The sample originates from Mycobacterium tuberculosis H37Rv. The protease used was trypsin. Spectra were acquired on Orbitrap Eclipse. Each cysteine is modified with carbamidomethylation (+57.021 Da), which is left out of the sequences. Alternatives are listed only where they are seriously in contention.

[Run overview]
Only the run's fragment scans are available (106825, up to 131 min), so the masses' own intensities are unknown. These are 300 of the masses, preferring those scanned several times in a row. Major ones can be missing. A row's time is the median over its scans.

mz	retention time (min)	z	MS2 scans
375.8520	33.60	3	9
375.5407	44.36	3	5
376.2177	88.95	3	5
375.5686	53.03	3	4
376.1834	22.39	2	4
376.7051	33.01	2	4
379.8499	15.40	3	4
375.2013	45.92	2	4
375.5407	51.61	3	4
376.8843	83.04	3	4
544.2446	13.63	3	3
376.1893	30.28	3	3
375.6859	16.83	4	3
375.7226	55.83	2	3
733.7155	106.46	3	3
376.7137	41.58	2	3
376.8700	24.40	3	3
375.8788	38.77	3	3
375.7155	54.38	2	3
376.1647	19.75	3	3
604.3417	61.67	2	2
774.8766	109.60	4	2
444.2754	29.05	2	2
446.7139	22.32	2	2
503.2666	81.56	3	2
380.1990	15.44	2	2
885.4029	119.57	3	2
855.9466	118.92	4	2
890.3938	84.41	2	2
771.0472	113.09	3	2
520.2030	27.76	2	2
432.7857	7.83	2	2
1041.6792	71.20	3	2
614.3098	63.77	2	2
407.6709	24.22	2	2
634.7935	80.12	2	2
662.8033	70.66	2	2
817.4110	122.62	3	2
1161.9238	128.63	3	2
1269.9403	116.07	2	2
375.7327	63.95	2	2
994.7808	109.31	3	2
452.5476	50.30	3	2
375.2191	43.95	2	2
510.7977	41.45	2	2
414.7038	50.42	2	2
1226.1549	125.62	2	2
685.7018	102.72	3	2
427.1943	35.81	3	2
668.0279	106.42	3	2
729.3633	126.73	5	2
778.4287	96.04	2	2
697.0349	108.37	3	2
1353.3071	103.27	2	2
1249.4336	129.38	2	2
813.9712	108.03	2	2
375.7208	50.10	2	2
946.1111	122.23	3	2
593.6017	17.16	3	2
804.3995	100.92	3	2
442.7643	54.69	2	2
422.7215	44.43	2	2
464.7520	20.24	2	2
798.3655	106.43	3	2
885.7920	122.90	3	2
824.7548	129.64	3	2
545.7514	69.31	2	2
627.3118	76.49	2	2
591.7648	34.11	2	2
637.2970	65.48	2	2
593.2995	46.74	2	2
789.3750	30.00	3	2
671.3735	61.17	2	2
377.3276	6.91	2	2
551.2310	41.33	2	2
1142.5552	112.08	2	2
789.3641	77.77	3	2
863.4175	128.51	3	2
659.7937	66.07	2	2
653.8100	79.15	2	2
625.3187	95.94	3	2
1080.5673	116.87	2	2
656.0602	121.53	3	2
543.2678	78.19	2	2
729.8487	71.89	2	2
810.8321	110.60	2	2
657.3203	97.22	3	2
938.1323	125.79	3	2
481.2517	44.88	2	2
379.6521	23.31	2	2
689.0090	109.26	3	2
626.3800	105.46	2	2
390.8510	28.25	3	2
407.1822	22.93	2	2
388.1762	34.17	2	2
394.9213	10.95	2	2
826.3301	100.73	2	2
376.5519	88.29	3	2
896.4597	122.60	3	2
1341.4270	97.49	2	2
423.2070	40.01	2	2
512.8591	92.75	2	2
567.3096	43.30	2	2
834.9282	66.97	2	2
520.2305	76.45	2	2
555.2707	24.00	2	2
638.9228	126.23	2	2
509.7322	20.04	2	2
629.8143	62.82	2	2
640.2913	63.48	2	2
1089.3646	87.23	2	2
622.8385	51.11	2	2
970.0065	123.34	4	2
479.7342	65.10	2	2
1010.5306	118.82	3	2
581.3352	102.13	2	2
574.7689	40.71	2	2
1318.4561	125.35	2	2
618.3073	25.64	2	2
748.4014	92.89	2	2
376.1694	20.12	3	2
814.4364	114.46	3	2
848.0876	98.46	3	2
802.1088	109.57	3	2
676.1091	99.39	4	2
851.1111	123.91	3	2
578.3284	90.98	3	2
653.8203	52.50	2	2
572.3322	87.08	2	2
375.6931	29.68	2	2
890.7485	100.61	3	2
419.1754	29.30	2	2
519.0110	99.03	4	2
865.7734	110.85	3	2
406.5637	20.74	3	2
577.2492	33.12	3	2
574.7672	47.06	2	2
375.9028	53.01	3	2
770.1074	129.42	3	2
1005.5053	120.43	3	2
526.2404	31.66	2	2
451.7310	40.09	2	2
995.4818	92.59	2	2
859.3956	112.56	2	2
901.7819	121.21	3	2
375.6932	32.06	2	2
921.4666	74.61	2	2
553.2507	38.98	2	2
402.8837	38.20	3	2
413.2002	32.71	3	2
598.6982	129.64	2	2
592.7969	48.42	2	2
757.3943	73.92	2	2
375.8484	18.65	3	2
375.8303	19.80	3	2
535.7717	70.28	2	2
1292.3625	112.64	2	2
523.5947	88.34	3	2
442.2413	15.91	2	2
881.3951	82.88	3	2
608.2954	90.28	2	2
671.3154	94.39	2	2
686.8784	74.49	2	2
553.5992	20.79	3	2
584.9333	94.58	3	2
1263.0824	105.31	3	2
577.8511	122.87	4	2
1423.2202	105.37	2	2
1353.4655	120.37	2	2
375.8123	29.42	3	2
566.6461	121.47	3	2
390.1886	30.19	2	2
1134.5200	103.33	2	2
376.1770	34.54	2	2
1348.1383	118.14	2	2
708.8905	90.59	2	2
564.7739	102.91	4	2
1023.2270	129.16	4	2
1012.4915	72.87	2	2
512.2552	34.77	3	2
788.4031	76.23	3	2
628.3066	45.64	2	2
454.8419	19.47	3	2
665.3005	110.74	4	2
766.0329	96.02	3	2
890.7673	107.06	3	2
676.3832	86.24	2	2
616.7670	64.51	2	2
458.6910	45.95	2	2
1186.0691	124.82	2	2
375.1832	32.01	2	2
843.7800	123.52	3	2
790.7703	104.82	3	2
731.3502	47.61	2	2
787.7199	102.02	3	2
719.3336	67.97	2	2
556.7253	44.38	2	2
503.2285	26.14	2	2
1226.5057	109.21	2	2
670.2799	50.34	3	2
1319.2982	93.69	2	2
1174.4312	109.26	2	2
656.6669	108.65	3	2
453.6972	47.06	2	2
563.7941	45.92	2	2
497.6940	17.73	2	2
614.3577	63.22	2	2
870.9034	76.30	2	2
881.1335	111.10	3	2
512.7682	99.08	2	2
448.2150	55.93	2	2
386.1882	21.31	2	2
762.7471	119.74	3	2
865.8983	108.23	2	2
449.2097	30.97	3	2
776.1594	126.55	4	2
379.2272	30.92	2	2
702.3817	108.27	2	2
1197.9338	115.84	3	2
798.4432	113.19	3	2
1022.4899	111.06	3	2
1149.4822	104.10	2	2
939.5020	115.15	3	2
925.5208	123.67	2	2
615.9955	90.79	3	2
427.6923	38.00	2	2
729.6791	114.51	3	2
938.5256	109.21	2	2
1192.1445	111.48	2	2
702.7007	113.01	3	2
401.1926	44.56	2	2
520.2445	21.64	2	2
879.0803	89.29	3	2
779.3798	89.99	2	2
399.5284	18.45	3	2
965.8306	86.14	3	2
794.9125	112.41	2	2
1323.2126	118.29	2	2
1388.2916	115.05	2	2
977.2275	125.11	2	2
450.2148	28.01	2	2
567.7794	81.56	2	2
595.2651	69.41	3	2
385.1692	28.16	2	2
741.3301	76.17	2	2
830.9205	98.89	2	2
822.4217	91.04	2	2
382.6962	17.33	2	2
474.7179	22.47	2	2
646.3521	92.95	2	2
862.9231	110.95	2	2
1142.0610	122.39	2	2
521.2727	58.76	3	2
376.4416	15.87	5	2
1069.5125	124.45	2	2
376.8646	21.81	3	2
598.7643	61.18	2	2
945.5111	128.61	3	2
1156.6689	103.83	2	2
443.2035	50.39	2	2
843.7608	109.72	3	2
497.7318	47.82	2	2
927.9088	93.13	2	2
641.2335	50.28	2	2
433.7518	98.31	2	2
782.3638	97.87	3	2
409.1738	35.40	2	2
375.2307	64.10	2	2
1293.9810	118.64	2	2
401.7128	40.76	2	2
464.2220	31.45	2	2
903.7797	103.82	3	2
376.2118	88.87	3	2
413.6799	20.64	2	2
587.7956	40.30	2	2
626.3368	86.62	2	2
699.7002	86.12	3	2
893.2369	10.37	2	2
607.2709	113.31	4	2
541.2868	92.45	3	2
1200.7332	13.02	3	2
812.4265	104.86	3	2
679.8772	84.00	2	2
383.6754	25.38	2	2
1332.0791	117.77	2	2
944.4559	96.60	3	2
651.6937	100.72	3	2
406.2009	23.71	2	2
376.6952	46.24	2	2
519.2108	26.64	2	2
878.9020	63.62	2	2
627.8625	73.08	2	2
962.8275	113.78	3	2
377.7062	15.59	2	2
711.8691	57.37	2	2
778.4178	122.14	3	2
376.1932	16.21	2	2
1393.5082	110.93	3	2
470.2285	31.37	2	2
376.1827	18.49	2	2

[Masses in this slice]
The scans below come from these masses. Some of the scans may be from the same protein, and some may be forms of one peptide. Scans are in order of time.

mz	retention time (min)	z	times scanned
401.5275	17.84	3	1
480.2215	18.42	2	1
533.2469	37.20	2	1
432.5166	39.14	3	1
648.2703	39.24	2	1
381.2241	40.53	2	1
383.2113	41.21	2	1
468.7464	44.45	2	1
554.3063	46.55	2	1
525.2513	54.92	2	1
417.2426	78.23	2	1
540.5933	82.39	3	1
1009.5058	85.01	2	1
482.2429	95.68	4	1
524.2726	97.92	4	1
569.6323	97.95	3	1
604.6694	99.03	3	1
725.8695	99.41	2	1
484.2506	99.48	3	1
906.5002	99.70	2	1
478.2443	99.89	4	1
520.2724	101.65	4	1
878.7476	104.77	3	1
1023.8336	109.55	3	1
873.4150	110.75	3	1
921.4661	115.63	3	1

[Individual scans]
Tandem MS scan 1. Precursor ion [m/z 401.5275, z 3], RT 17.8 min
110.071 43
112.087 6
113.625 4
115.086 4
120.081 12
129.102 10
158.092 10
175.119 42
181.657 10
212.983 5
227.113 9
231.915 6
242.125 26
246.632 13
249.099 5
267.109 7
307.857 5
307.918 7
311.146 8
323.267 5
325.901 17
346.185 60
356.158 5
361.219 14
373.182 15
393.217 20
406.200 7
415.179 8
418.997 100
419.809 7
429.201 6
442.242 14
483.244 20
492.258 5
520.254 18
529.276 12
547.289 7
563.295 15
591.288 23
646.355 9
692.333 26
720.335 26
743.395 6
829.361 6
Sequence: SREFAEHGNR (0.99)
Source protein: Phosphomethylpyrimidine synthase (thiC, P9WG79)
What each peak is:
* 346.185 = y3
* 110.071 = H immonium
* 175.119 = y1
* 242.125 = y4(2+)
* 720.335 = b6
* 591.288 = b5
* 483.244 = y4
* 520.254 = b4
* 563.295 = a5
* 373.182 = b3
* 120.081 = F immonium
* 158.092 = y1-NH3
* 227.113 = b2-NH3
* 267.109 = int. EH
* 112.087 = R-NH3 immonium
* 429.201 = b7(2+)
* 249.099 = int. EH-H2O
* 492.258 = a4
* 356.158 = b3-NH3

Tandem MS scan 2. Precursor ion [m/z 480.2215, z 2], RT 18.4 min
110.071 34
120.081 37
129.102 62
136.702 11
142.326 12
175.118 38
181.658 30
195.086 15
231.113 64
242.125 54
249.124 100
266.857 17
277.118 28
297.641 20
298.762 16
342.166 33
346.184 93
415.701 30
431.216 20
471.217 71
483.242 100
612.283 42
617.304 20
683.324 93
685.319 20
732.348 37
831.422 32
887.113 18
Relative to scan 1, the neutral mass is about 243.13 Da lighter. Recurring here: scan 1's y1, y3, y4 and y4(2+). Shifted by that mass: that scan's b4 to 277.118 (b2 here).
Sequence: EFAEHGNR (0.99)
Source protein: Phosphomethylpyrimidine synthase (thiC, P9WG79)
What each peak is:
* 483.242 = y4
* 249.124 = a2
* 346.184 = y3
* 683.324 = y6
* 471.217 = p-H2O(2+)
* 242.125 = y4(2+)
* 612.283 = y5
* 175.118 = y1
* 120.081 = F immonium
* 110.071 = H immonium
* 342.166 = y6(2+)
* 415.701 = y7(2+)
* 277.118 = b2
* 297.641 = y5-H2O(2+)
* 195.086 = int. HG

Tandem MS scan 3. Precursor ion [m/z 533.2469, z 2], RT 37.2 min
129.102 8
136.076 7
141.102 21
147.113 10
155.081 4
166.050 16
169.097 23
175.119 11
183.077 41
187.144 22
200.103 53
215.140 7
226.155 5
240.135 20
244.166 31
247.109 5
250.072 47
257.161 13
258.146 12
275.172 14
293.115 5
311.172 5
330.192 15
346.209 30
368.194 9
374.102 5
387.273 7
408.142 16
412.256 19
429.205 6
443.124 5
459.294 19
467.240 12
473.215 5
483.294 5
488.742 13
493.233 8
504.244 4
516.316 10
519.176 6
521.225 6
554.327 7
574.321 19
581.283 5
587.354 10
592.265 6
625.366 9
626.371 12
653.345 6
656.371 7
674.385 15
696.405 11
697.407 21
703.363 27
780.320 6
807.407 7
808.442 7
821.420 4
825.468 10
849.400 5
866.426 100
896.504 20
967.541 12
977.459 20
Sequence: EDM(ox)SAELVR (0.90)
Source protein: Phosphomethylpyrimidine synthase (thiC, P9WG79)
What each peak is:
* 674.385 = y6
* 257.161 = y2-NH3
* 175.119 = y1
* 516.316 = y4
* 587.354 = y5
* 387.273 = y3
* 656.371 = y6-H2O
* 374.102 = b3-H2O
* 821.420 = y7
Probably mixed in: AQYEDIAQK [z=2] - y1 147.113, b2 200.103, y2 275.172, y3 346.209, y4 459.294, y5 574.321, y6 703.363, y7 866.426

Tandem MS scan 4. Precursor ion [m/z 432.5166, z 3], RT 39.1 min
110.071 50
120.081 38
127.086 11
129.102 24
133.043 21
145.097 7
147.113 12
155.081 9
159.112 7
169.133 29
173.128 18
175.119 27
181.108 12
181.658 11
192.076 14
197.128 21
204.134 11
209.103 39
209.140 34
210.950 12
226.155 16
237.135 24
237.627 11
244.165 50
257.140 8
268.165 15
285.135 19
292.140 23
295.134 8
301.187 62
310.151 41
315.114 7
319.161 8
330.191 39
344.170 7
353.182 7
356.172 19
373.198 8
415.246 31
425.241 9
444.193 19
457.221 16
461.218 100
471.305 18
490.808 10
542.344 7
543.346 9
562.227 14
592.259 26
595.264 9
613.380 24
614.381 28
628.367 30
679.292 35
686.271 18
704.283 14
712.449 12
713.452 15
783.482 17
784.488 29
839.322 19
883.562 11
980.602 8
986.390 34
Sequence: TAHFCSMCGPK (0.99)
Source protein: Phosphomethylpyrimidine synthase (thiC, P9WG79)
What each peak is:
* 461.218 = y4
* 301.187 = y3
* 244.165 = y2
* 110.071 = H immonium
* 310.151 = b3
* 209.103 = int. AH
* 120.081 = F immonium
* 679.292 = y6
* 986.390 = y8
* 592.259 = y5
* 129.102 = y1-H2O
* 292.140 = b3-H2O
* 133.043 = C(cam) immonium
* 356.172 = int. AHF
* 285.135 = int. HF
* 839.322 = y7
* 444.193 = y4-NH3
* 686.271 = b6-H2O
* 226.155 = y2-H2O
* 457.221 = b4
* 704.283 = b6
* 562.227 = y9(2+)
* 147.113 = y1
* 181.108 = int. AH-CO
* 155.081 = b2-H2O
* 257.140 = int. HF-CO
* 145.097 = a2
* 315.114 = int. CGP
Probably mixed in: VSQPVAVAAPAKR [z=3] - y1 175.119, y4 471.305, y5 542.344, y6 613.380, y7 712.449, y8 783.482

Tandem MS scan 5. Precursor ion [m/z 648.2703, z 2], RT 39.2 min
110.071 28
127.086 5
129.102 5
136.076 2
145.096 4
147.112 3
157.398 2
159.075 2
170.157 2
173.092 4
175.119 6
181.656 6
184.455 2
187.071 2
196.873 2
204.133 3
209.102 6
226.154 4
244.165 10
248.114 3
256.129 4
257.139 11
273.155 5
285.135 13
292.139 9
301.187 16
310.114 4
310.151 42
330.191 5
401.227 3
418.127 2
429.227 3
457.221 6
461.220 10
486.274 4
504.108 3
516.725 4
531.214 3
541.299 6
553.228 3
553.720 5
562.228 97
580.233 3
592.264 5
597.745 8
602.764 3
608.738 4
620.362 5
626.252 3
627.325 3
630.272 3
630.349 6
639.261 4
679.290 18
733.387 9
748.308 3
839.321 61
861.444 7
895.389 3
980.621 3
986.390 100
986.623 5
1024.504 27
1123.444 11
The same neutral mass as scan 4, at another charge and at about the same time. Recurring here: that scan's y2, y3, y4, y5, y6, y7, y8 and y9(2+).
Sequence: TAHFCSMCGPK (0.99)
Source protein: Phosphomethylpyrimidine synthase (thiC, P9WG79)
What each peak is:
* 986.390 = y8
* 562.228 = y9(2+)
* 839.321 = y7
* 310.151 = b3
* 110.071 = H immonium
* 679.290 = y6
* 301.187 = y3
* 285.135 = int. HF
* 257.139 = int. HF-CO
* 1123.444 = y9
* 244.165 = y2
* 461.220 = y4
* 292.139 = b3-H2O
* 597.745 = y10(2+)
* 209.102 = int. AH
* 457.221 = b4
* 129.102 = y1-H2O
* 553.720 = y9-NH3(2+)
* 592.264 = y5
* 226.154 = y2-H2O
* 145.096 = a2
* 639.261 = p-H2O(2+)
* 173.092 = b2
* 429.227 = a4
* 553.228 = y9-H2O(2+)
* 147.112 = y1

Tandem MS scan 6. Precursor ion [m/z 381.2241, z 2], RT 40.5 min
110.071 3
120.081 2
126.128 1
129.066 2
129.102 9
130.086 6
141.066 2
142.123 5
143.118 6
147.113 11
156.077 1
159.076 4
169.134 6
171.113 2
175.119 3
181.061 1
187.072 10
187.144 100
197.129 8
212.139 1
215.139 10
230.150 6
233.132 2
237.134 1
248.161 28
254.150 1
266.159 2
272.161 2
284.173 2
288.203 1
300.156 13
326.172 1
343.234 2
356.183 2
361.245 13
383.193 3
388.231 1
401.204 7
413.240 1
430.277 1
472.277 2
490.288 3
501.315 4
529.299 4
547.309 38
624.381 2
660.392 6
Sequence: TLGELTK (0.99)
Source protein: Phosphomethylpyrimidine synthase (thiC, P9WG79)
What each peak is:
* 187.144 = a2
* 547.309 = y5
* 248.161 = y2
* 300.156 = int. LGE
* 361.245 = y3
* 147.113 = y1
* 215.139 = b2
* 187.072 = int. GE
* 129.102 = y1-H2O
* 197.129 = b2-H2O
* 401.204 = b4
* 230.150 = y2-H2O
* 660.392 = y6
* 143.118 = int. LG-CO
* 130.086 = y1-NH3
* 159.076 = int. GE-CO
* 529.299 = y5-H2O
* 383.193 = b4-H2O
* 490.288 = y4
* 171.113 = int. LG
* 272.161 = b3
* 343.234 = y3-H2O
* 472.277 = y4-H2O
* 254.150 = b3-H2O
* 237.134 = y4-NH3(2+)
* 413.240 = int. LGEL

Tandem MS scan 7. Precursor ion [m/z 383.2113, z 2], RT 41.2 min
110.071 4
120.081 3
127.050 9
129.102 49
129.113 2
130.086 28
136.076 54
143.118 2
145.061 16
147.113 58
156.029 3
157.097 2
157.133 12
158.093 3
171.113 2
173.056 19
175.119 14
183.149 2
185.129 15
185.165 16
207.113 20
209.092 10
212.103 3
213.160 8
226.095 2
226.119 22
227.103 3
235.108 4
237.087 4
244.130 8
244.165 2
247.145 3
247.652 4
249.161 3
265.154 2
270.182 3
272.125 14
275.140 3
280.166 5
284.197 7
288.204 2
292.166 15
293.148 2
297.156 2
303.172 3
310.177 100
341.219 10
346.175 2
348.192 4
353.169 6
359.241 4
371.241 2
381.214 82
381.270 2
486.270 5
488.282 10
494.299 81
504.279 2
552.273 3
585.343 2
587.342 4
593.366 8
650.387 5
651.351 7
Sequence: DGVIAYK (0.99)
Source protein: Phosphomethylpyrimidine synthase (thiC, P9WG79)
What each peak is:
* 310.177 = y2
* 381.214 = y3
* 494.299 = y4
* 147.113 = y1
* 136.076 = Y immonium
* 129.102 = y1-H2O
* 130.086 = y1-NH3
* 207.113 = int. AY-CO
* 173.056 = b2
* 185.165 = int. VI-CO
* 145.061 = a2
* 185.129 = int. IA
* 292.166 = y2-H2O
* 272.125 = b3
* 157.133 = int. IA-CO
* 341.219 = int. GVIA
* 593.366 = y5
* 244.130 = a3
* 213.160 = int. VI
* 284.197 = int. VIA
* 650.387 = y6
* 247.652 = y4(2+)
* 348.192 = int. IAY
* 235.108 = int. AY
* 270.182 = int. GVI
* 157.097 = int. GV
* 293.148 = y2-NH3

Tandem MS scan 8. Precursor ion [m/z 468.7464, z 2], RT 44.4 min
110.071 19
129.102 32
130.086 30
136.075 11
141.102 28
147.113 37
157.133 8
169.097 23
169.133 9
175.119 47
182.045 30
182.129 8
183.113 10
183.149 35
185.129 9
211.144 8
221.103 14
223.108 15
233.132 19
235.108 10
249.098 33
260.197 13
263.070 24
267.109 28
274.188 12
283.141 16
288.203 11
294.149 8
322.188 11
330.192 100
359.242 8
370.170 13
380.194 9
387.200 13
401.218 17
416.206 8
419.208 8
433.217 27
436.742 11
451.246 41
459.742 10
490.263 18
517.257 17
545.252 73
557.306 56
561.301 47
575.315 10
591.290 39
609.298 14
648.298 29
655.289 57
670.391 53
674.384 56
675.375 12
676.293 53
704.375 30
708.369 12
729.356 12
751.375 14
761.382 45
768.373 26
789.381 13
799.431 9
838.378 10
Sequence: EHLGLPDR (0.90)
Source protein: Phosphomethylpyrimidine synthase (thiC, P9WG79)
What each peak is:
* 557.306 = y5
* 670.391 = y6
* 175.119 = y1
* 249.098 = b2-H2O
* 267.109 = b2
* 110.071 = H immonium
* 370.170 = y3-NH3
* 387.200 = y3
* 459.742 = p-H2O(2+)
* 380.194 = b3
* 419.208 = b4-H2O

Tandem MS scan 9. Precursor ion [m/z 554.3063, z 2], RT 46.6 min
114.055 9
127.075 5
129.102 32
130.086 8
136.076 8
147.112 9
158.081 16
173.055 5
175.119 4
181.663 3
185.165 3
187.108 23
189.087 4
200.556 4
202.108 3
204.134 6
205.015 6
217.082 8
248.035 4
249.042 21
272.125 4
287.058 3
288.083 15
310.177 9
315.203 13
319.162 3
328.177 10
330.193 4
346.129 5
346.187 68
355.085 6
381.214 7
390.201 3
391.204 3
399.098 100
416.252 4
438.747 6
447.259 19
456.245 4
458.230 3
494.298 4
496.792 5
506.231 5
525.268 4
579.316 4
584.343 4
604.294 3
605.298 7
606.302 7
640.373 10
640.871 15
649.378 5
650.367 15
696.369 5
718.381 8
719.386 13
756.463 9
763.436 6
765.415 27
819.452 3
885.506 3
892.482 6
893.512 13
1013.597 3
Relative to scan 7, the neutral mass is about 342.19 Da heavier. Recurring here: scan 7's y1, y2, y3 and y4.
Sequence: DVKDGVIAYK (0.99)
Source protein: Phosphomethylpyrimidine synthase (thiC, P9WG79)
What each peak is:
* 129.102 = y1-H2O
* 765.415 = y7
* 187.108 = a2
* 447.259 = y8(2+)
* 893.512 = y8
* 315.203 = a3
* 147.112 = y1
* 310.177 = y2
* 136.076 = Y immonium
* 130.086 = y1-NH3
* 381.214 = y3
* 438.747 = y8-NH3(2+)
* 496.792 = y9(2+)
* 272.125 = int. DGV
* 494.298 = y4
* 391.204 = b8-NH3(2+)
* 458.230 = b4

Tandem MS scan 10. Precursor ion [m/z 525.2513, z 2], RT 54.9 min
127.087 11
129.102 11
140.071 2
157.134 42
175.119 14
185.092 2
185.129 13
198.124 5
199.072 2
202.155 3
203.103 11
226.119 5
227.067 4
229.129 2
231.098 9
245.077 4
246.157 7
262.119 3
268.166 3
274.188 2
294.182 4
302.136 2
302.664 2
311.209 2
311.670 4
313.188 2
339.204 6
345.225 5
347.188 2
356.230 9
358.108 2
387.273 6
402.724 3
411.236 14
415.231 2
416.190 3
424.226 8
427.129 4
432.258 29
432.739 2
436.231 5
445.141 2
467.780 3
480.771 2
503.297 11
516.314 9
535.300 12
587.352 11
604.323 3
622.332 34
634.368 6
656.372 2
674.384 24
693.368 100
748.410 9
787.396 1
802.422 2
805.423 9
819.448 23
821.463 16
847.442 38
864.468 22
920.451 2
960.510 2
Compared with scan 3, this peptide measures about 15.99 Da lighter. Shared peaks include that scan's y1, y3, y4, y5 and y6. Shifted by that mass: that scan's y7 to 805.423.
Sequence: EDMSAELVR (0.99)
Source protein: Phosphomethylpyrimidine synthase (thiC, P9WG79)
What each peak is:
* 674.384 = y6
* 175.119 = y1
* 587.352 = y5
* 516.314 = y4
* 805.423 = y7
* 387.273 = y3
* 245.077 = b2
* 294.182 = y5(2+)
* 227.067 = b2-H2O
* 445.141 = b4-H2O
* 274.188 = y2
* 920.451 = y8
* 358.108 = b3-H2O
* 656.372 = y6-H2O
Probably mixed in: TEANVVNFR [z=2] - b2 231.098, b3 302.136, y3 436.231, y4 535.300, y5 634.368, y6 748.410, y7 819.448

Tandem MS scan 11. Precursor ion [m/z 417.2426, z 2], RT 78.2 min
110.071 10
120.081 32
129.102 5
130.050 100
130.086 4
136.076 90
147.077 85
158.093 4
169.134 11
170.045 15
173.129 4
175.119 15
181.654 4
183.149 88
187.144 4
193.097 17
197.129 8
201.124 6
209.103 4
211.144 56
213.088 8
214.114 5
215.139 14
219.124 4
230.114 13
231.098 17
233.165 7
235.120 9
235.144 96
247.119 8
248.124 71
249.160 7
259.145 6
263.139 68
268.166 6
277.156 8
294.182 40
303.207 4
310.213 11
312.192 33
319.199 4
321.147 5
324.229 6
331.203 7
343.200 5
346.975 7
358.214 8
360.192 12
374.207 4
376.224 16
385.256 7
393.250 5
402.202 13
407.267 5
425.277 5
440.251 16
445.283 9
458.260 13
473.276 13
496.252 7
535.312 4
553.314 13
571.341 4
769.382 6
Sequence: VYLPITQ (0.98)
Source protein: Phosphomethylpyrimidine synthase (thiC, P9WG79)
What each peak is:
* 130.050 = y1-NH3
* 235.144 = a2
* 136.076 = Y immonium
* 183.149 = int. LP-CO
* 147.077 = y1
* 248.124 = y2
* 263.139 = b2
* 211.144 = int. LP
* 294.182 = int. PIT-H2O
* 312.192 = int. PIT
* 231.098 = y2-NH3
* 376.224 = b3
* 440.251 = y4-H2O
* 215.139 = int. IT
* 230.114 = y2-H2O
* 458.260 = y4
* 473.276 = b4
* 445.283 = a4
* 197.129 = int. IT-H2O
* 277.156 = int. YL
* 358.214 = b3-H2O
* 249.160 = int. YL-CO
* 324.229 = int. LPI
* 343.200 = y3-H2O
* 425.277 = int. LPIT
* 374.207 = int. YLP
* 187.144 = int. IT-CO
* 571.341 = y5

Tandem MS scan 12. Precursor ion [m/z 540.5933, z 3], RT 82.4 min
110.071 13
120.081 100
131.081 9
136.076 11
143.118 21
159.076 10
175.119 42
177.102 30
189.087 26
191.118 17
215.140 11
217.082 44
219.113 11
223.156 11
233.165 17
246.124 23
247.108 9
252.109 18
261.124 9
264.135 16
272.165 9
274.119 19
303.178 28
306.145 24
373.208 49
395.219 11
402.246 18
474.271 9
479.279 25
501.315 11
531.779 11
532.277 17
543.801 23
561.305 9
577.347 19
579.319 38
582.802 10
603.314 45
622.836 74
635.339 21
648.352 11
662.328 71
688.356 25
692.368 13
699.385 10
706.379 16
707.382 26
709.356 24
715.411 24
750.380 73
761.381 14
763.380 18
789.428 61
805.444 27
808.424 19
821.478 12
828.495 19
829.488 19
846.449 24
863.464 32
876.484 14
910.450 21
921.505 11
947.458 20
Sequence: EDMSAELVRDEVAR (0.99)
Source protein: Phosphomethylpyrimidine synthase (thiC, P9WG79)
What each peak is:
* 622.836 = y11(2+)
* 217.082 = a2
* 175.119 = y1
* 579.319 = y10(2+)
* 479.279 = y8(2+)
* 688.356 = y12(2+)
* 543.801 = y9(2+)
* 474.271 = y4
Probably mixed in: SEIFAELDR [z=2] - y4 532.277, y5 603.314, y6 750.380, y7 863.464

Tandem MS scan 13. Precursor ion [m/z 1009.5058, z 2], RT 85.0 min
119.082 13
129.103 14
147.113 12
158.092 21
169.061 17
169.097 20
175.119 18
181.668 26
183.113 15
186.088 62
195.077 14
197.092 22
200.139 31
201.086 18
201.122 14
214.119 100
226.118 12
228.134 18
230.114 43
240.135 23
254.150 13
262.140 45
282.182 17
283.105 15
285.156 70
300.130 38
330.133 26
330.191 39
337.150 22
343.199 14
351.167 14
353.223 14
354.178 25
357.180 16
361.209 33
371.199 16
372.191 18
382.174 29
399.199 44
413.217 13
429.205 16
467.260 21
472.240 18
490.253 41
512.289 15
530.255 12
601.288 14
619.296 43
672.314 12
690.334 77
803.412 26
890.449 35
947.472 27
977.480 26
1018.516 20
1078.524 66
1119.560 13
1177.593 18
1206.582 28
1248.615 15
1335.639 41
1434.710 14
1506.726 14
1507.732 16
Sequence: VNANIGNSAVTSSIAEEVDK (0.99)
Source protein: Phosphomethylpyrimidine synthase (thiC, P9WG79)
What each peak is:
* 214.119 = b2
* 690.334 = y6
* 285.156 = b3
* 1078.524 = y10
* 186.088 = int. NA
* 262.140 = y2
* 399.199 = b4
* 619.296 = y5
* 490.253 = y4
* 300.130 = int. NAN
* 890.449 = y8
* 361.209 = y3
* 200.139 = int. NI-CO
* 382.174 = b4-NH3
* 803.412 = y7
* 330.133 = int. AEE
* 977.480 = y9
* 197.092 = b2-NH3
* 158.092 = int. NA-CO
* 472.240 = y4-H2O
* 228.134 = int. NI
* 1177.593 = y11
* 372.191 = int. IGNS
* 201.086 = int. AE
* 1507.732 = y15 M+1
* 1248.615 = y12
* 512.289 = b5
* 183.113 = int. VT-H2O
* 201.122 = int. VT
* 129.103 = y1-H2O
* 601.288 = y5-H2O
* 343.199 = y3-H2O
* 1506.726 = y15
* 413.217 = int. NANI
* 672.314 = y6-H2O
* 147.113 = y1

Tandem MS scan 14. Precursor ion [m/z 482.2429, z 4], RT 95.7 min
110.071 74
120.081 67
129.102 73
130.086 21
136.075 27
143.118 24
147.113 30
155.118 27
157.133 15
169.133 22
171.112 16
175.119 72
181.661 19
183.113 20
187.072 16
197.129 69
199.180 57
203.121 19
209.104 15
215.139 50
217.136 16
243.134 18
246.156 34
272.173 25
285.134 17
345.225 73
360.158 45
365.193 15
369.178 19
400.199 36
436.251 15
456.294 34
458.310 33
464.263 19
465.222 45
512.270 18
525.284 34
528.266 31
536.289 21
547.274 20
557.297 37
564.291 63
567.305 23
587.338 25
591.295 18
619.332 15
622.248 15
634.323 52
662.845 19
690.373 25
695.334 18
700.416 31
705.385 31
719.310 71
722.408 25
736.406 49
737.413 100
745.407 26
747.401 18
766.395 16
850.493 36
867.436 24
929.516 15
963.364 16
Sequence: AHGAQVMIEGPGHIPM(ox)HK (0.80) / AHGAQVM(ox)IEGPGHIPMHK (0.10)
The peaks do not settle the modification site.
Source protein: Phosphomethylpyrimidine synthase (thiC, P9WG79)
What each peak is under the best match:
* 110.071 = H immonium
* 129.102 = y1-H2O
* 564.291 = b6
* 465.222 = b5
* 528.266 = y4
* 147.113 = y1
* 130.086 = y1-NH3
* 464.263 = y4-CH4SO
* 695.334 = b7
* 209.104 = b2

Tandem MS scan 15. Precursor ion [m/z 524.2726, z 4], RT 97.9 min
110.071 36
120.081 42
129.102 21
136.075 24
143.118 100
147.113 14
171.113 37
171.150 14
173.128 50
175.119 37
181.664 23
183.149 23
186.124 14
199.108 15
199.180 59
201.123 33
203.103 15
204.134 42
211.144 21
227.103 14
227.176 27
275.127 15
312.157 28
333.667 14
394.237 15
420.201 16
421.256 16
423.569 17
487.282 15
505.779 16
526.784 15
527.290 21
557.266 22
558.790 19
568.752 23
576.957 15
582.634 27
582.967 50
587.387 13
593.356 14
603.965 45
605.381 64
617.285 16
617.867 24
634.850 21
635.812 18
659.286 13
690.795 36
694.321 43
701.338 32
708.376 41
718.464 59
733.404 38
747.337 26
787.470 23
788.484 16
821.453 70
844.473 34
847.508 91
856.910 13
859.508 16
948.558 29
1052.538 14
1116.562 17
Sequence: AVIPANHHHPESEPM(ox)IIGK as its M+1 isotope (0.75)
Source protein: Phosphomethylpyrimidine synthase (thiC, P9WG79), if the peptide is right
What each peak is:
* 143.118 = a2
* 603.965 = y16(3+)
* 204.134 = y2
* 171.113 = b2
* 110.071 = H immonium
* 701.338 = b13-H2O(2+)
* 527.290 = y10-CH4SO(2+) M+1
* 129.102 = y1-H2O
* 558.790 = y10(2+)
* 1116.562 = y10
* 526.784 = y10-CH4SO(2+)
* 147.113 = y1
* 186.124 = y2-H2O
* 856.910 = y15(2+)

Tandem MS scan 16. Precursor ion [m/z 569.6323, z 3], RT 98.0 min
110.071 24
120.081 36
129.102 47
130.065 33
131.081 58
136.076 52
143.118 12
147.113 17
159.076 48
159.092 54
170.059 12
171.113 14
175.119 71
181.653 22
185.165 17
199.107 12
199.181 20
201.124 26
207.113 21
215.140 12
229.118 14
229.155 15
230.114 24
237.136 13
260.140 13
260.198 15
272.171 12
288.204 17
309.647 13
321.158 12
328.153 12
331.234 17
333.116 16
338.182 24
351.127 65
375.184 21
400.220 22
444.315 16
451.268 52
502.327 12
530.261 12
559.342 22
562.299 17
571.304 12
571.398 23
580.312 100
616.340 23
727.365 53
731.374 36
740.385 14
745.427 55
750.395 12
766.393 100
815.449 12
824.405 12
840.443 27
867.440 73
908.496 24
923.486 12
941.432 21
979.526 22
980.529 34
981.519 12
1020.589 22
Sequence: VKGDPTELTWEIYR (0.99)
Source protein: Phosphomethylpyrimidine synthase (thiC, P9WG79)
What each peak is:
* 580.312 = y4
* 766.393 = y5
* 867.440 = y6
* 175.119 = y1
* 159.092 = W immonium
* 727.365 = b7
* 451.268 = y3
* 136.076 = Y immonium
* 980.529 = y7
* 840.443 = b8
* 338.182 = y2
* 400.220 = b4
* 375.184 = y5-NH3(2+)
* 562.299 = y4-H2O
* 171.113 = int. PT-CO
* 215.140 = int. LT
* 923.486 = b9-H2O
* 199.107 = int. PT
* 321.158 = y2-NH3
* 328.153 = int. PTE
* 530.261 = int. ELTW

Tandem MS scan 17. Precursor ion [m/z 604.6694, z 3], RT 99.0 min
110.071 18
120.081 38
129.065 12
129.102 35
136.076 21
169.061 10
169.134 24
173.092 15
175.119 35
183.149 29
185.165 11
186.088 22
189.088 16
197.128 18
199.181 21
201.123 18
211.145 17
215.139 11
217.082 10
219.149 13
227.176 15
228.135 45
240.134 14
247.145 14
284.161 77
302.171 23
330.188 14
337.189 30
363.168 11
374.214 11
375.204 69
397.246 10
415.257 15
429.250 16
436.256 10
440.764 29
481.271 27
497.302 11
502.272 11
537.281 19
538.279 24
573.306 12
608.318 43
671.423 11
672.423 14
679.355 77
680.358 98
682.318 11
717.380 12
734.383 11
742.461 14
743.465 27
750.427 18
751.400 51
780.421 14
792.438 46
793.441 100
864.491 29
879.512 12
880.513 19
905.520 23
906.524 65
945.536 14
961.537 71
Sequence: NSPVPVGTVPIYQALEK (0.60)
Source protein: Phosphomethylpyrimidine synthase (thiC, P9WG79), if the peptide is right
What each peak is:
* 961.537 = y8
* 751.400 = y6
* 129.102 = y1-H2O
* 864.491 = y7
* 481.271 = y8(2+)
* 136.076 = Y immonium
* 734.383 = b8-H2O

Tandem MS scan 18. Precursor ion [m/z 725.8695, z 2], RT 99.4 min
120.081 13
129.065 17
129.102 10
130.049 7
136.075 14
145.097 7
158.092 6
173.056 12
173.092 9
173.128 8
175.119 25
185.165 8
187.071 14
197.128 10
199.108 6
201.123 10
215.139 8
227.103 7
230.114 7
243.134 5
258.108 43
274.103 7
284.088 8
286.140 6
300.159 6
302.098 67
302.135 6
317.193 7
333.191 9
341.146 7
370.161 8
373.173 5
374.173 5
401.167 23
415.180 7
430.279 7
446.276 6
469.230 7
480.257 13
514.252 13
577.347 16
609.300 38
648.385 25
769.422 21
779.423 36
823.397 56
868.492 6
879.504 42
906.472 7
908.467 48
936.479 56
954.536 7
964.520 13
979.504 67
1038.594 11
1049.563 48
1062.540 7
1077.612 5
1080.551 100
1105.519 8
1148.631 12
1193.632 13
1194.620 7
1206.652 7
Sequence: AGEITAEMAFIAAR (0.99)
Source protein: Phosphomethylpyrimidine synthase (thiC, P9WG79)
What each peak is:
* 1080.551 = y10
* 979.504 = y9
* 908.467 = y8
* 258.108 = b3
* 779.423 = y7
* 175.119 = y1
* 648.385 = y6
* 129.065 = b2
* 577.347 = y5
* 120.081 = F immonium
* 1193.632 = y11
* 317.193 = y3
* 1062.540 = y10-H2O
* 230.114 = a3
* 430.279 = y4
* 302.135 = int. TAE
* 158.092 = y1-NH3
Probably mixed in: DGEVLIVDEFTGR [z=2] - b2 173.056, b3 302.098, y3 333.191, b4 401.167, y4 480.257, b5 514.252, y5 609.300, y7 823.397, y8 936.479, y9 1049.563, y10 1148.631

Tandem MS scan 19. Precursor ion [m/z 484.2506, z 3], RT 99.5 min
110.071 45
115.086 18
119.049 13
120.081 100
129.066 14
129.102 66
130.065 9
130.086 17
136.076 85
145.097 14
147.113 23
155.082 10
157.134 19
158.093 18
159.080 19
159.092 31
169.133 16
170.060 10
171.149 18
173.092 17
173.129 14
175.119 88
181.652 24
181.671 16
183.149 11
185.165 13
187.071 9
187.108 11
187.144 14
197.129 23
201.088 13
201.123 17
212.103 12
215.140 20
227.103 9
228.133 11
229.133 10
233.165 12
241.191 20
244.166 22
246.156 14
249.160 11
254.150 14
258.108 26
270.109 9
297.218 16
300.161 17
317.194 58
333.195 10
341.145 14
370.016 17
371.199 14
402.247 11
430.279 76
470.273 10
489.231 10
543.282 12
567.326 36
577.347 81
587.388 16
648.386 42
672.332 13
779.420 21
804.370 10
The same neutral mass as scan 18, in a different charge state and at about the same time. Recurring here: that scan's b2, b3, y1, y3, y4, y5, y6 and y7.
Sequence: AGEITAEMAFIAAR (0.99)
Source protein: Phosphomethylpyrimidine synthase (thiC, P9WG79)
What each peak is:
* 120.081 = F immonium
* 175.119 = y1
* 577.347 = y5
* 430.279 = y4
* 317.194 = y3
* 648.386 = y6
* 258.108 = b3
* 197.129 = int. IT-H2O
* 779.420 = y7
* 215.140 = int. IT
* 158.093 = y1-NH3
* 173.092 = int. TA
* 145.097 = int. TA-CO
* 187.144 = int. IT-CO
* 129.066 = b2
* 246.156 = y2
* 371.199 = b4
* 672.332 = b7
* 201.088 = int. AE
* 543.282 = b6
* 229.133 = y2-NH3
* 155.082 = int. TA-H2O
* 187.071 = int. GE

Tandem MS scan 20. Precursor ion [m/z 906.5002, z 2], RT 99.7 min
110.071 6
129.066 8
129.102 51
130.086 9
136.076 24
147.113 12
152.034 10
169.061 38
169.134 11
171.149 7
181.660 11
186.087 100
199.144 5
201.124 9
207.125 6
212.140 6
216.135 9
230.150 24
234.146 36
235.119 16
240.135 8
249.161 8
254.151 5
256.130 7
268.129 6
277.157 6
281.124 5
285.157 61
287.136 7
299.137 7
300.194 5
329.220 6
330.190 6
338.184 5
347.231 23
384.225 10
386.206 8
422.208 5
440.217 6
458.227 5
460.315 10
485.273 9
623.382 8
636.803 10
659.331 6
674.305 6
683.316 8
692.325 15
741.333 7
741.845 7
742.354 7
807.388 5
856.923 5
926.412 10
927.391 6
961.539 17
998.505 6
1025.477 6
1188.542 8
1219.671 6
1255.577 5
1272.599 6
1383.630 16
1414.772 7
Sequence: NSPVPVGTVPIYQALEK (0.90)
Source protein: Phosphomethylpyrimidine synthase (thiC, P9WG79)
What each peak is:
* 129.102 = y1-H2O
* 136.076 = Y immonium
* 961.539 = y8
* 147.113 = y1
* 130.086 = y1-NH3
* 1414.772 = y13
* 299.137 = b3
* 281.124 = b3-H2O
Probably mixed in: GQVVTKPGTTTPHTEFEGQVYILSK [z=3] - b2 186.087, y2 234.146, b3 285.157, y3 347.231, b4 384.225, y4 460.315, b5 485.273

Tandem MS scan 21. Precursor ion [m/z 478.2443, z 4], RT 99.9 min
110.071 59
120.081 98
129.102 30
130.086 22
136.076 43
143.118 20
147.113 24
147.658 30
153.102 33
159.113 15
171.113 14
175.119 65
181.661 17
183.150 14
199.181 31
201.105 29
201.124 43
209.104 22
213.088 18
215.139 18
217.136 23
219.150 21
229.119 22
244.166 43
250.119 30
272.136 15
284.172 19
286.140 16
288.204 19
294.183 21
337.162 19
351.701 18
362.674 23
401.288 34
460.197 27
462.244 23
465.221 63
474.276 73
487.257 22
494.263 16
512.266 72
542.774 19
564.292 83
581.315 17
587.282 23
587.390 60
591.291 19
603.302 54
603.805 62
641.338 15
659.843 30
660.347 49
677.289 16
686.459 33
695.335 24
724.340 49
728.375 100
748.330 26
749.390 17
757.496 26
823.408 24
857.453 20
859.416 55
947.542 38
Sequence: AHGAQVMIEGPGHIPMHK (0.99)
Source protein: Phosphomethylpyrimidine synthase (thiC, P9WG79)
What each peak is:
* 564.292 = b6
* 512.266 = y4
* 465.221 = b5
* 110.071 = H immonium
* 129.102 = y1-H2O
* 695.335 = b7
* 147.113 = y1
* 130.086 = y1-NH3
* 487.257 = y9(2+)
* 209.104 = b2
* 542.774 = y10-H2O(2+)
* 284.172 = y2
* 337.162 = b4

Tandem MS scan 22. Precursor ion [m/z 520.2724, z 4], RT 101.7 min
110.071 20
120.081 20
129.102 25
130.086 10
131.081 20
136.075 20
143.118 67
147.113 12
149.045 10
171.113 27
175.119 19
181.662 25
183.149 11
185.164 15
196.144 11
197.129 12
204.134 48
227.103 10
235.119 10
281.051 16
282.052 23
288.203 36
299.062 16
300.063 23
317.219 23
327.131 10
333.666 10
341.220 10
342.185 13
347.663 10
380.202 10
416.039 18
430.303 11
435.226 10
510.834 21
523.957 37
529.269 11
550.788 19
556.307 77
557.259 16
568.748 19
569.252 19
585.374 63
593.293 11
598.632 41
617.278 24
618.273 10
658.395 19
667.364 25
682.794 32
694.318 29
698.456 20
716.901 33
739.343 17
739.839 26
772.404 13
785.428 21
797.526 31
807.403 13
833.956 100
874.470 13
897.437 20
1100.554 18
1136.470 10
Sequence: AVIPANHHHPESEPMIIGK as its M+1 isotope (0.99)
Source protein: Phosphomethylpyrimidine synthase (thiC, P9WG79)
What each peak is:
* 143.118 = a2
* 204.134 = y2
* 598.632 = y16(3+)
* 694.318 = int. PANHHH
* 171.113 = b2
* 129.102 = y1-H2O
* 317.219 = y3
* 897.437 = y16(2+)
* 110.071 = H immonium
* 658.395 = y6
* 550.788 = y10(2+)
* 1100.554 = y10
* 557.259 = int. PANHH
* 342.185 = int. PMI
* 874.470 = y8
* 147.113 = y1
* 529.269 = b10-NH3(2+)
* 430.303 = y4
* 593.293 = b11-H2O(2+)
* 130.086 = y1-NH3

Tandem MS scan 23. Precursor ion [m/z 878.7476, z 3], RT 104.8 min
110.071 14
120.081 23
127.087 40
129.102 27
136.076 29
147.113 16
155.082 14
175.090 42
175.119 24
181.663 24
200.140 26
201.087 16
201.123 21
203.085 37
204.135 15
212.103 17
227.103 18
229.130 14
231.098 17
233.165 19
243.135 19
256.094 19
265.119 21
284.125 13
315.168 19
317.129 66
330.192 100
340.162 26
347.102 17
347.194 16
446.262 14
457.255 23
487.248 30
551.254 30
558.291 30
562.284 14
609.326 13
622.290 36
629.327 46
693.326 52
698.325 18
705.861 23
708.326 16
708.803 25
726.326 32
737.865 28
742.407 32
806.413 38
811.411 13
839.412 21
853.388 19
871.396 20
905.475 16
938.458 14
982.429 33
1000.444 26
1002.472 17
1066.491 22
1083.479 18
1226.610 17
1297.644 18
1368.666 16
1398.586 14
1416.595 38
Sequence: EYAAEHGLETEADIEAVLAAGM(ox)AEK (0.90)
Source protein: Phosphomethylpyrimidine synthase (thiC, P9WG79)
What each peak is:
* 693.326 = y7
* 629.327 = y7-CH4SO
* 1416.595 = b13
* 806.413 = y8
* 622.290 = y6
* 982.429 = b9-H2O
* 551.254 = y5
* 558.291 = y6-CH4SO
* 136.076 = Y immonium
* 129.102 = y1-H2O
* 1000.444 = b9
* 708.803 = b13(2+)
* 265.119 = a2
* 871.396 = b8
* 853.388 = b8-H2O
* 1083.479 = b10-H2O
* 147.113 = y1
* 347.194 = y3
* 905.475 = y9
* 1398.586 = b13-H2O
* 110.071 = H immonium
Probably mixed in: AMNIPEGAFSHISTGGGASLEYLEGK [z=3] - b2 203.085, y2 204.135, b3 317.129, y4 446.262, y5 609.326, y14 1368.666

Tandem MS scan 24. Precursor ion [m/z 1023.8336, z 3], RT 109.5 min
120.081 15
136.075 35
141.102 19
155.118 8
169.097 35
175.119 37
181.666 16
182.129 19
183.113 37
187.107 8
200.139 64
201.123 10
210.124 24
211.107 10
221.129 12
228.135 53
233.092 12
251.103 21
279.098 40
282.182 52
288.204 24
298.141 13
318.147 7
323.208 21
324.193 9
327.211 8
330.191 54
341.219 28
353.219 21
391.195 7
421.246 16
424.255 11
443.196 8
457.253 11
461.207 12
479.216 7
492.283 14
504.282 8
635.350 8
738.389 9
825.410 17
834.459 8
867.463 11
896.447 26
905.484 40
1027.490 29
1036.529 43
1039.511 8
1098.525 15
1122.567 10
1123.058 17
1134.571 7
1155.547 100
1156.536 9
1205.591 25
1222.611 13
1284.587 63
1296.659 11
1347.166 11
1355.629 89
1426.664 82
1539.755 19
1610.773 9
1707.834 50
Sequence: YDVTFSLGDGLRPGSIADANDAAQFAELR (0.90)
Source protein: Phosphomethylpyrimidine synthase (thiC, P9WG79)
What each peak is:
* 1036.529 = y20(2+)
* 905.484 = y8
* 279.098 = b2
* 175.119 = y1
* 136.075 = Y immonium
* 1205.591 = y11
* 288.204 = y2
* 251.103 = a2
* 120.081 = F immonium
* 1222.611 = y24(2+)
* 461.207 = b4-H2O
* 1122.567 = y22(2+)
* 834.459 = y7
* 635.350 = y5
* 479.216 = b4
* 1134.571 = y10
Probably mixed in: QVLPALAAEGAMASYALSER [z=2] - b2 228.135, b3 341.219, y3 391.195, y4 504.282, y7 825.410, y8 896.447, y9 1027.490, y10 1098.525, y11 1155.547, y12 1284.587, y13 1355.629, y14 1426.664, y15 1539.755, y17 1707.834

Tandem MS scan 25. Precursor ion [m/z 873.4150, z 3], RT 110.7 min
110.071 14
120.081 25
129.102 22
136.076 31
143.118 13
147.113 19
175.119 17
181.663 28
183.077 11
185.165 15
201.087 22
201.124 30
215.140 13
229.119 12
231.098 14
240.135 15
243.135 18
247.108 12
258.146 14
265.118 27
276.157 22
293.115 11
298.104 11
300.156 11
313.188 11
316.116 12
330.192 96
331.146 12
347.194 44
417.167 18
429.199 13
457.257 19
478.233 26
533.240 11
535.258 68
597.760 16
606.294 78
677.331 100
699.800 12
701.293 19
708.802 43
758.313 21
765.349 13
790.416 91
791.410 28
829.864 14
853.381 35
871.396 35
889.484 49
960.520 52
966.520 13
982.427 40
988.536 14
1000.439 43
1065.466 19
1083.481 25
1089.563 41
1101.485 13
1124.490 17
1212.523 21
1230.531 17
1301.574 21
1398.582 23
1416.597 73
Compared with scan 23, this peptide measures about 16.00 Da lighter. Shared peaks include that scan's b8, b9, b13, b13(2+), y1 and y3. Moved by the same mass: scan 23's y5 to 535.258, y6 to 606.294, y7 to 677.331, y8 to 790.416, y9 to 889.484.
Sequence: EYAAEHGLETEADIEAVLAAGMAEK (0.99)
Source protein: Phosphomethylpyrimidine synthase (thiC, P9WG79)
What each peak is:
* 677.331 = y7
* 790.416 = y8
* 606.294 = y6
* 1416.597 = b13
* 535.258 = y5
* 960.520 = y10
* 889.484 = y9
* 347.194 = y3
* 1000.439 = b9
* 708.802 = b13(2+)
* 1089.563 = y11
* 982.427 = b9-H2O
* 853.381 = b8-H2O
* 871.396 = b8
* 136.076 = Y immonium
* 201.124 = int. DI-CO
* 265.118 = a2
* 478.233 = y4
* 1083.481 = b10-H2O
* 1398.582 = b13-H2O
* 276.157 = y2
* 201.087 = int. AE
* 129.102 = y1-H2O
* 1301.574 = b12
* 758.313 = b7
* 1212.523 = b11-H2O
* 701.293 = b6
* 147.113 = y1
* 243.135 = int. LE
* 1230.531 = b11
* 231.098 = int. ET
* 110.071 = H immonium
* 258.146 = y2-H2O
* 829.864 = b15(2+)
* 1101.485 = b10
* 215.140 = int. LE-CO
* 429.199 = int. EADI
* 765.349 = b14(2+)
* 331.146 = int. AAGM
* 229.119 = int. DI
* 316.116 = int. EAD
* 699.800 = b13-H2O(2+)
* 313.188 = int. LAAG
* 293.115 = b2
* 183.077 = int. AE-H2O
* 300.156 = int. GLE
* 298.104 = int. EAD-H2O

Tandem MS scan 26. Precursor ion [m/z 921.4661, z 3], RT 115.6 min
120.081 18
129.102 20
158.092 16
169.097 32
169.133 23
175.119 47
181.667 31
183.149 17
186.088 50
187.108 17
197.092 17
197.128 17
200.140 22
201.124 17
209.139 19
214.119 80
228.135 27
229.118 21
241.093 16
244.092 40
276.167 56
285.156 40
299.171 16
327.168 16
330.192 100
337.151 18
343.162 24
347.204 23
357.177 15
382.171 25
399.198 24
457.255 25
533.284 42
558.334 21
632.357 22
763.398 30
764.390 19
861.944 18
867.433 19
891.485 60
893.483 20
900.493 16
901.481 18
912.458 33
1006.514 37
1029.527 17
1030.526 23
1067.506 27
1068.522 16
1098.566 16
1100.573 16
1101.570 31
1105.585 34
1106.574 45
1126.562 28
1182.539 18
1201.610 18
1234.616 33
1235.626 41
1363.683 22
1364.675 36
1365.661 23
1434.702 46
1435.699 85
Against scan 13, this peptide measures about 744.38 Da heavier. The peaks in common include scan 13's b2, b3 and b4. Shifted by that mass: scan 13's y1 to 891.485 (y7 here), y2 to 1006.514 (y8 here), y3 to 1105.585 (y9 here), y4 to 1234.616 (y10 here), y6 to 1434.702 (y12 here).
Sequence: VNANIGNSAVTSSIAEEVDKMVWATR (0.99)
Source protein: Phosphomethylpyrimidine synthase (thiC, P9WG79)
What each peak is:
* 214.119 = b2
* 891.485 = y7
* 276.167 = y2
* 175.119 = y1
* 1434.702 = y12
* 533.284 = y4
* 1235.626 = y10 M+1
* 285.156 = b3
* 1006.514 = y8
* 1105.585 = y9
* 1234.616 = y10
* 763.398 = y6
* 382.171 = b4-NH3
* 399.198 = b4
* 347.204 = y3
* 632.357 = y5
* 197.092 = b2-NH3
* 158.092 = y1-NH3
* 299.171 = int. ANI
Probably mixed in: NEVEINIACSLGM(ox)LTAEQVDQLAAR [z=3] - b2 244.092, b3 343.162, y5 558.334, y8 900.493, y9 1029.527, y10 1100.573, y11 1201.610

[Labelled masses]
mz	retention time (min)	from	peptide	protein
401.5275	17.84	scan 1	SREFAEHGNR	thiC
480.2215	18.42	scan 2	EFAEHGNR	thiC
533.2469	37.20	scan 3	EDM(ox)SAELVR	thiC
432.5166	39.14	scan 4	TAHFCSMCGPK	thiC
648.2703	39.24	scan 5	TAHFCSMCGPK	thiC
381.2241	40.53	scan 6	TLGELTK	thiC
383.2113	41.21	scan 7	DGVIAYK	thiC
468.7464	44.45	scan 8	EHLGLPDR	thiC
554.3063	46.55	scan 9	DVKDGVIAYK	thiC
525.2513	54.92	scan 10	EDMSAELVR	thiC
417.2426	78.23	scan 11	VYLPITQ	thiC
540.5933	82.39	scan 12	EDMSAELVRDEVAR	thiC
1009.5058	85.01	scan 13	VNANIGNSAVTSSIAEEVDK	thiC
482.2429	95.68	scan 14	AHGAQVMIEGPGHIPM(ox)HK (site uncertain)	thiC
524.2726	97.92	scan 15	AVIPANHHHPESEPM(ox)IIGK as its M+1 isotope (uncertain)	thiC, if the peptide is right
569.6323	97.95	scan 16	VKGDPTELTWEIYR	thiC
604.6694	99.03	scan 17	NSPVPVGTVPIYQALEK (uncertain)	thiC, if the peptide is right
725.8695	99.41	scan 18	AGEITAEMAFIAAR	thiC
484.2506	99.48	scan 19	AGEITAEMAFIAAR	thiC
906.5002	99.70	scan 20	NSPVPVGTVPIYQALEK	thiC
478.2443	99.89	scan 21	AHGAQVMIEGPGHIPMHK	thiC
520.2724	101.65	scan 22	AVIPANHHHPESEPMIIGK as its M+1 isotope	thiC
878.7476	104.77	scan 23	EYAAEHGLETEADIEAVLAAGM(ox)AEK	thiC
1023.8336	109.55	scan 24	YDVTFSLGDGLRPGSIADANDAAQFAELR	thiC
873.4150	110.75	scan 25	EYAAEHGLETEADIEAVLAAGMAEK	thiC
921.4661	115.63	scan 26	VNANIGNSAVTSSIAEEVDKMVWATR	thiC

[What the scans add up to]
- Scans 1, 2, 3, 4, 5, 6, 7, 8, 9, 10, 11, 12, 13, 14, 16, 18, 19, 20, 21, 22, 23, 24, 25 and 26: 19 peptides of Phosphomethylpyrimidine synthase (thiC, P9WG79). These scans cover residues 89-116, 119-137, 143-168, 193-223, 293-328, 332-349, 407-414, 416-425, 484-494 and 506-547 of its 547 residues. Scans 15 and 17 may belong here too.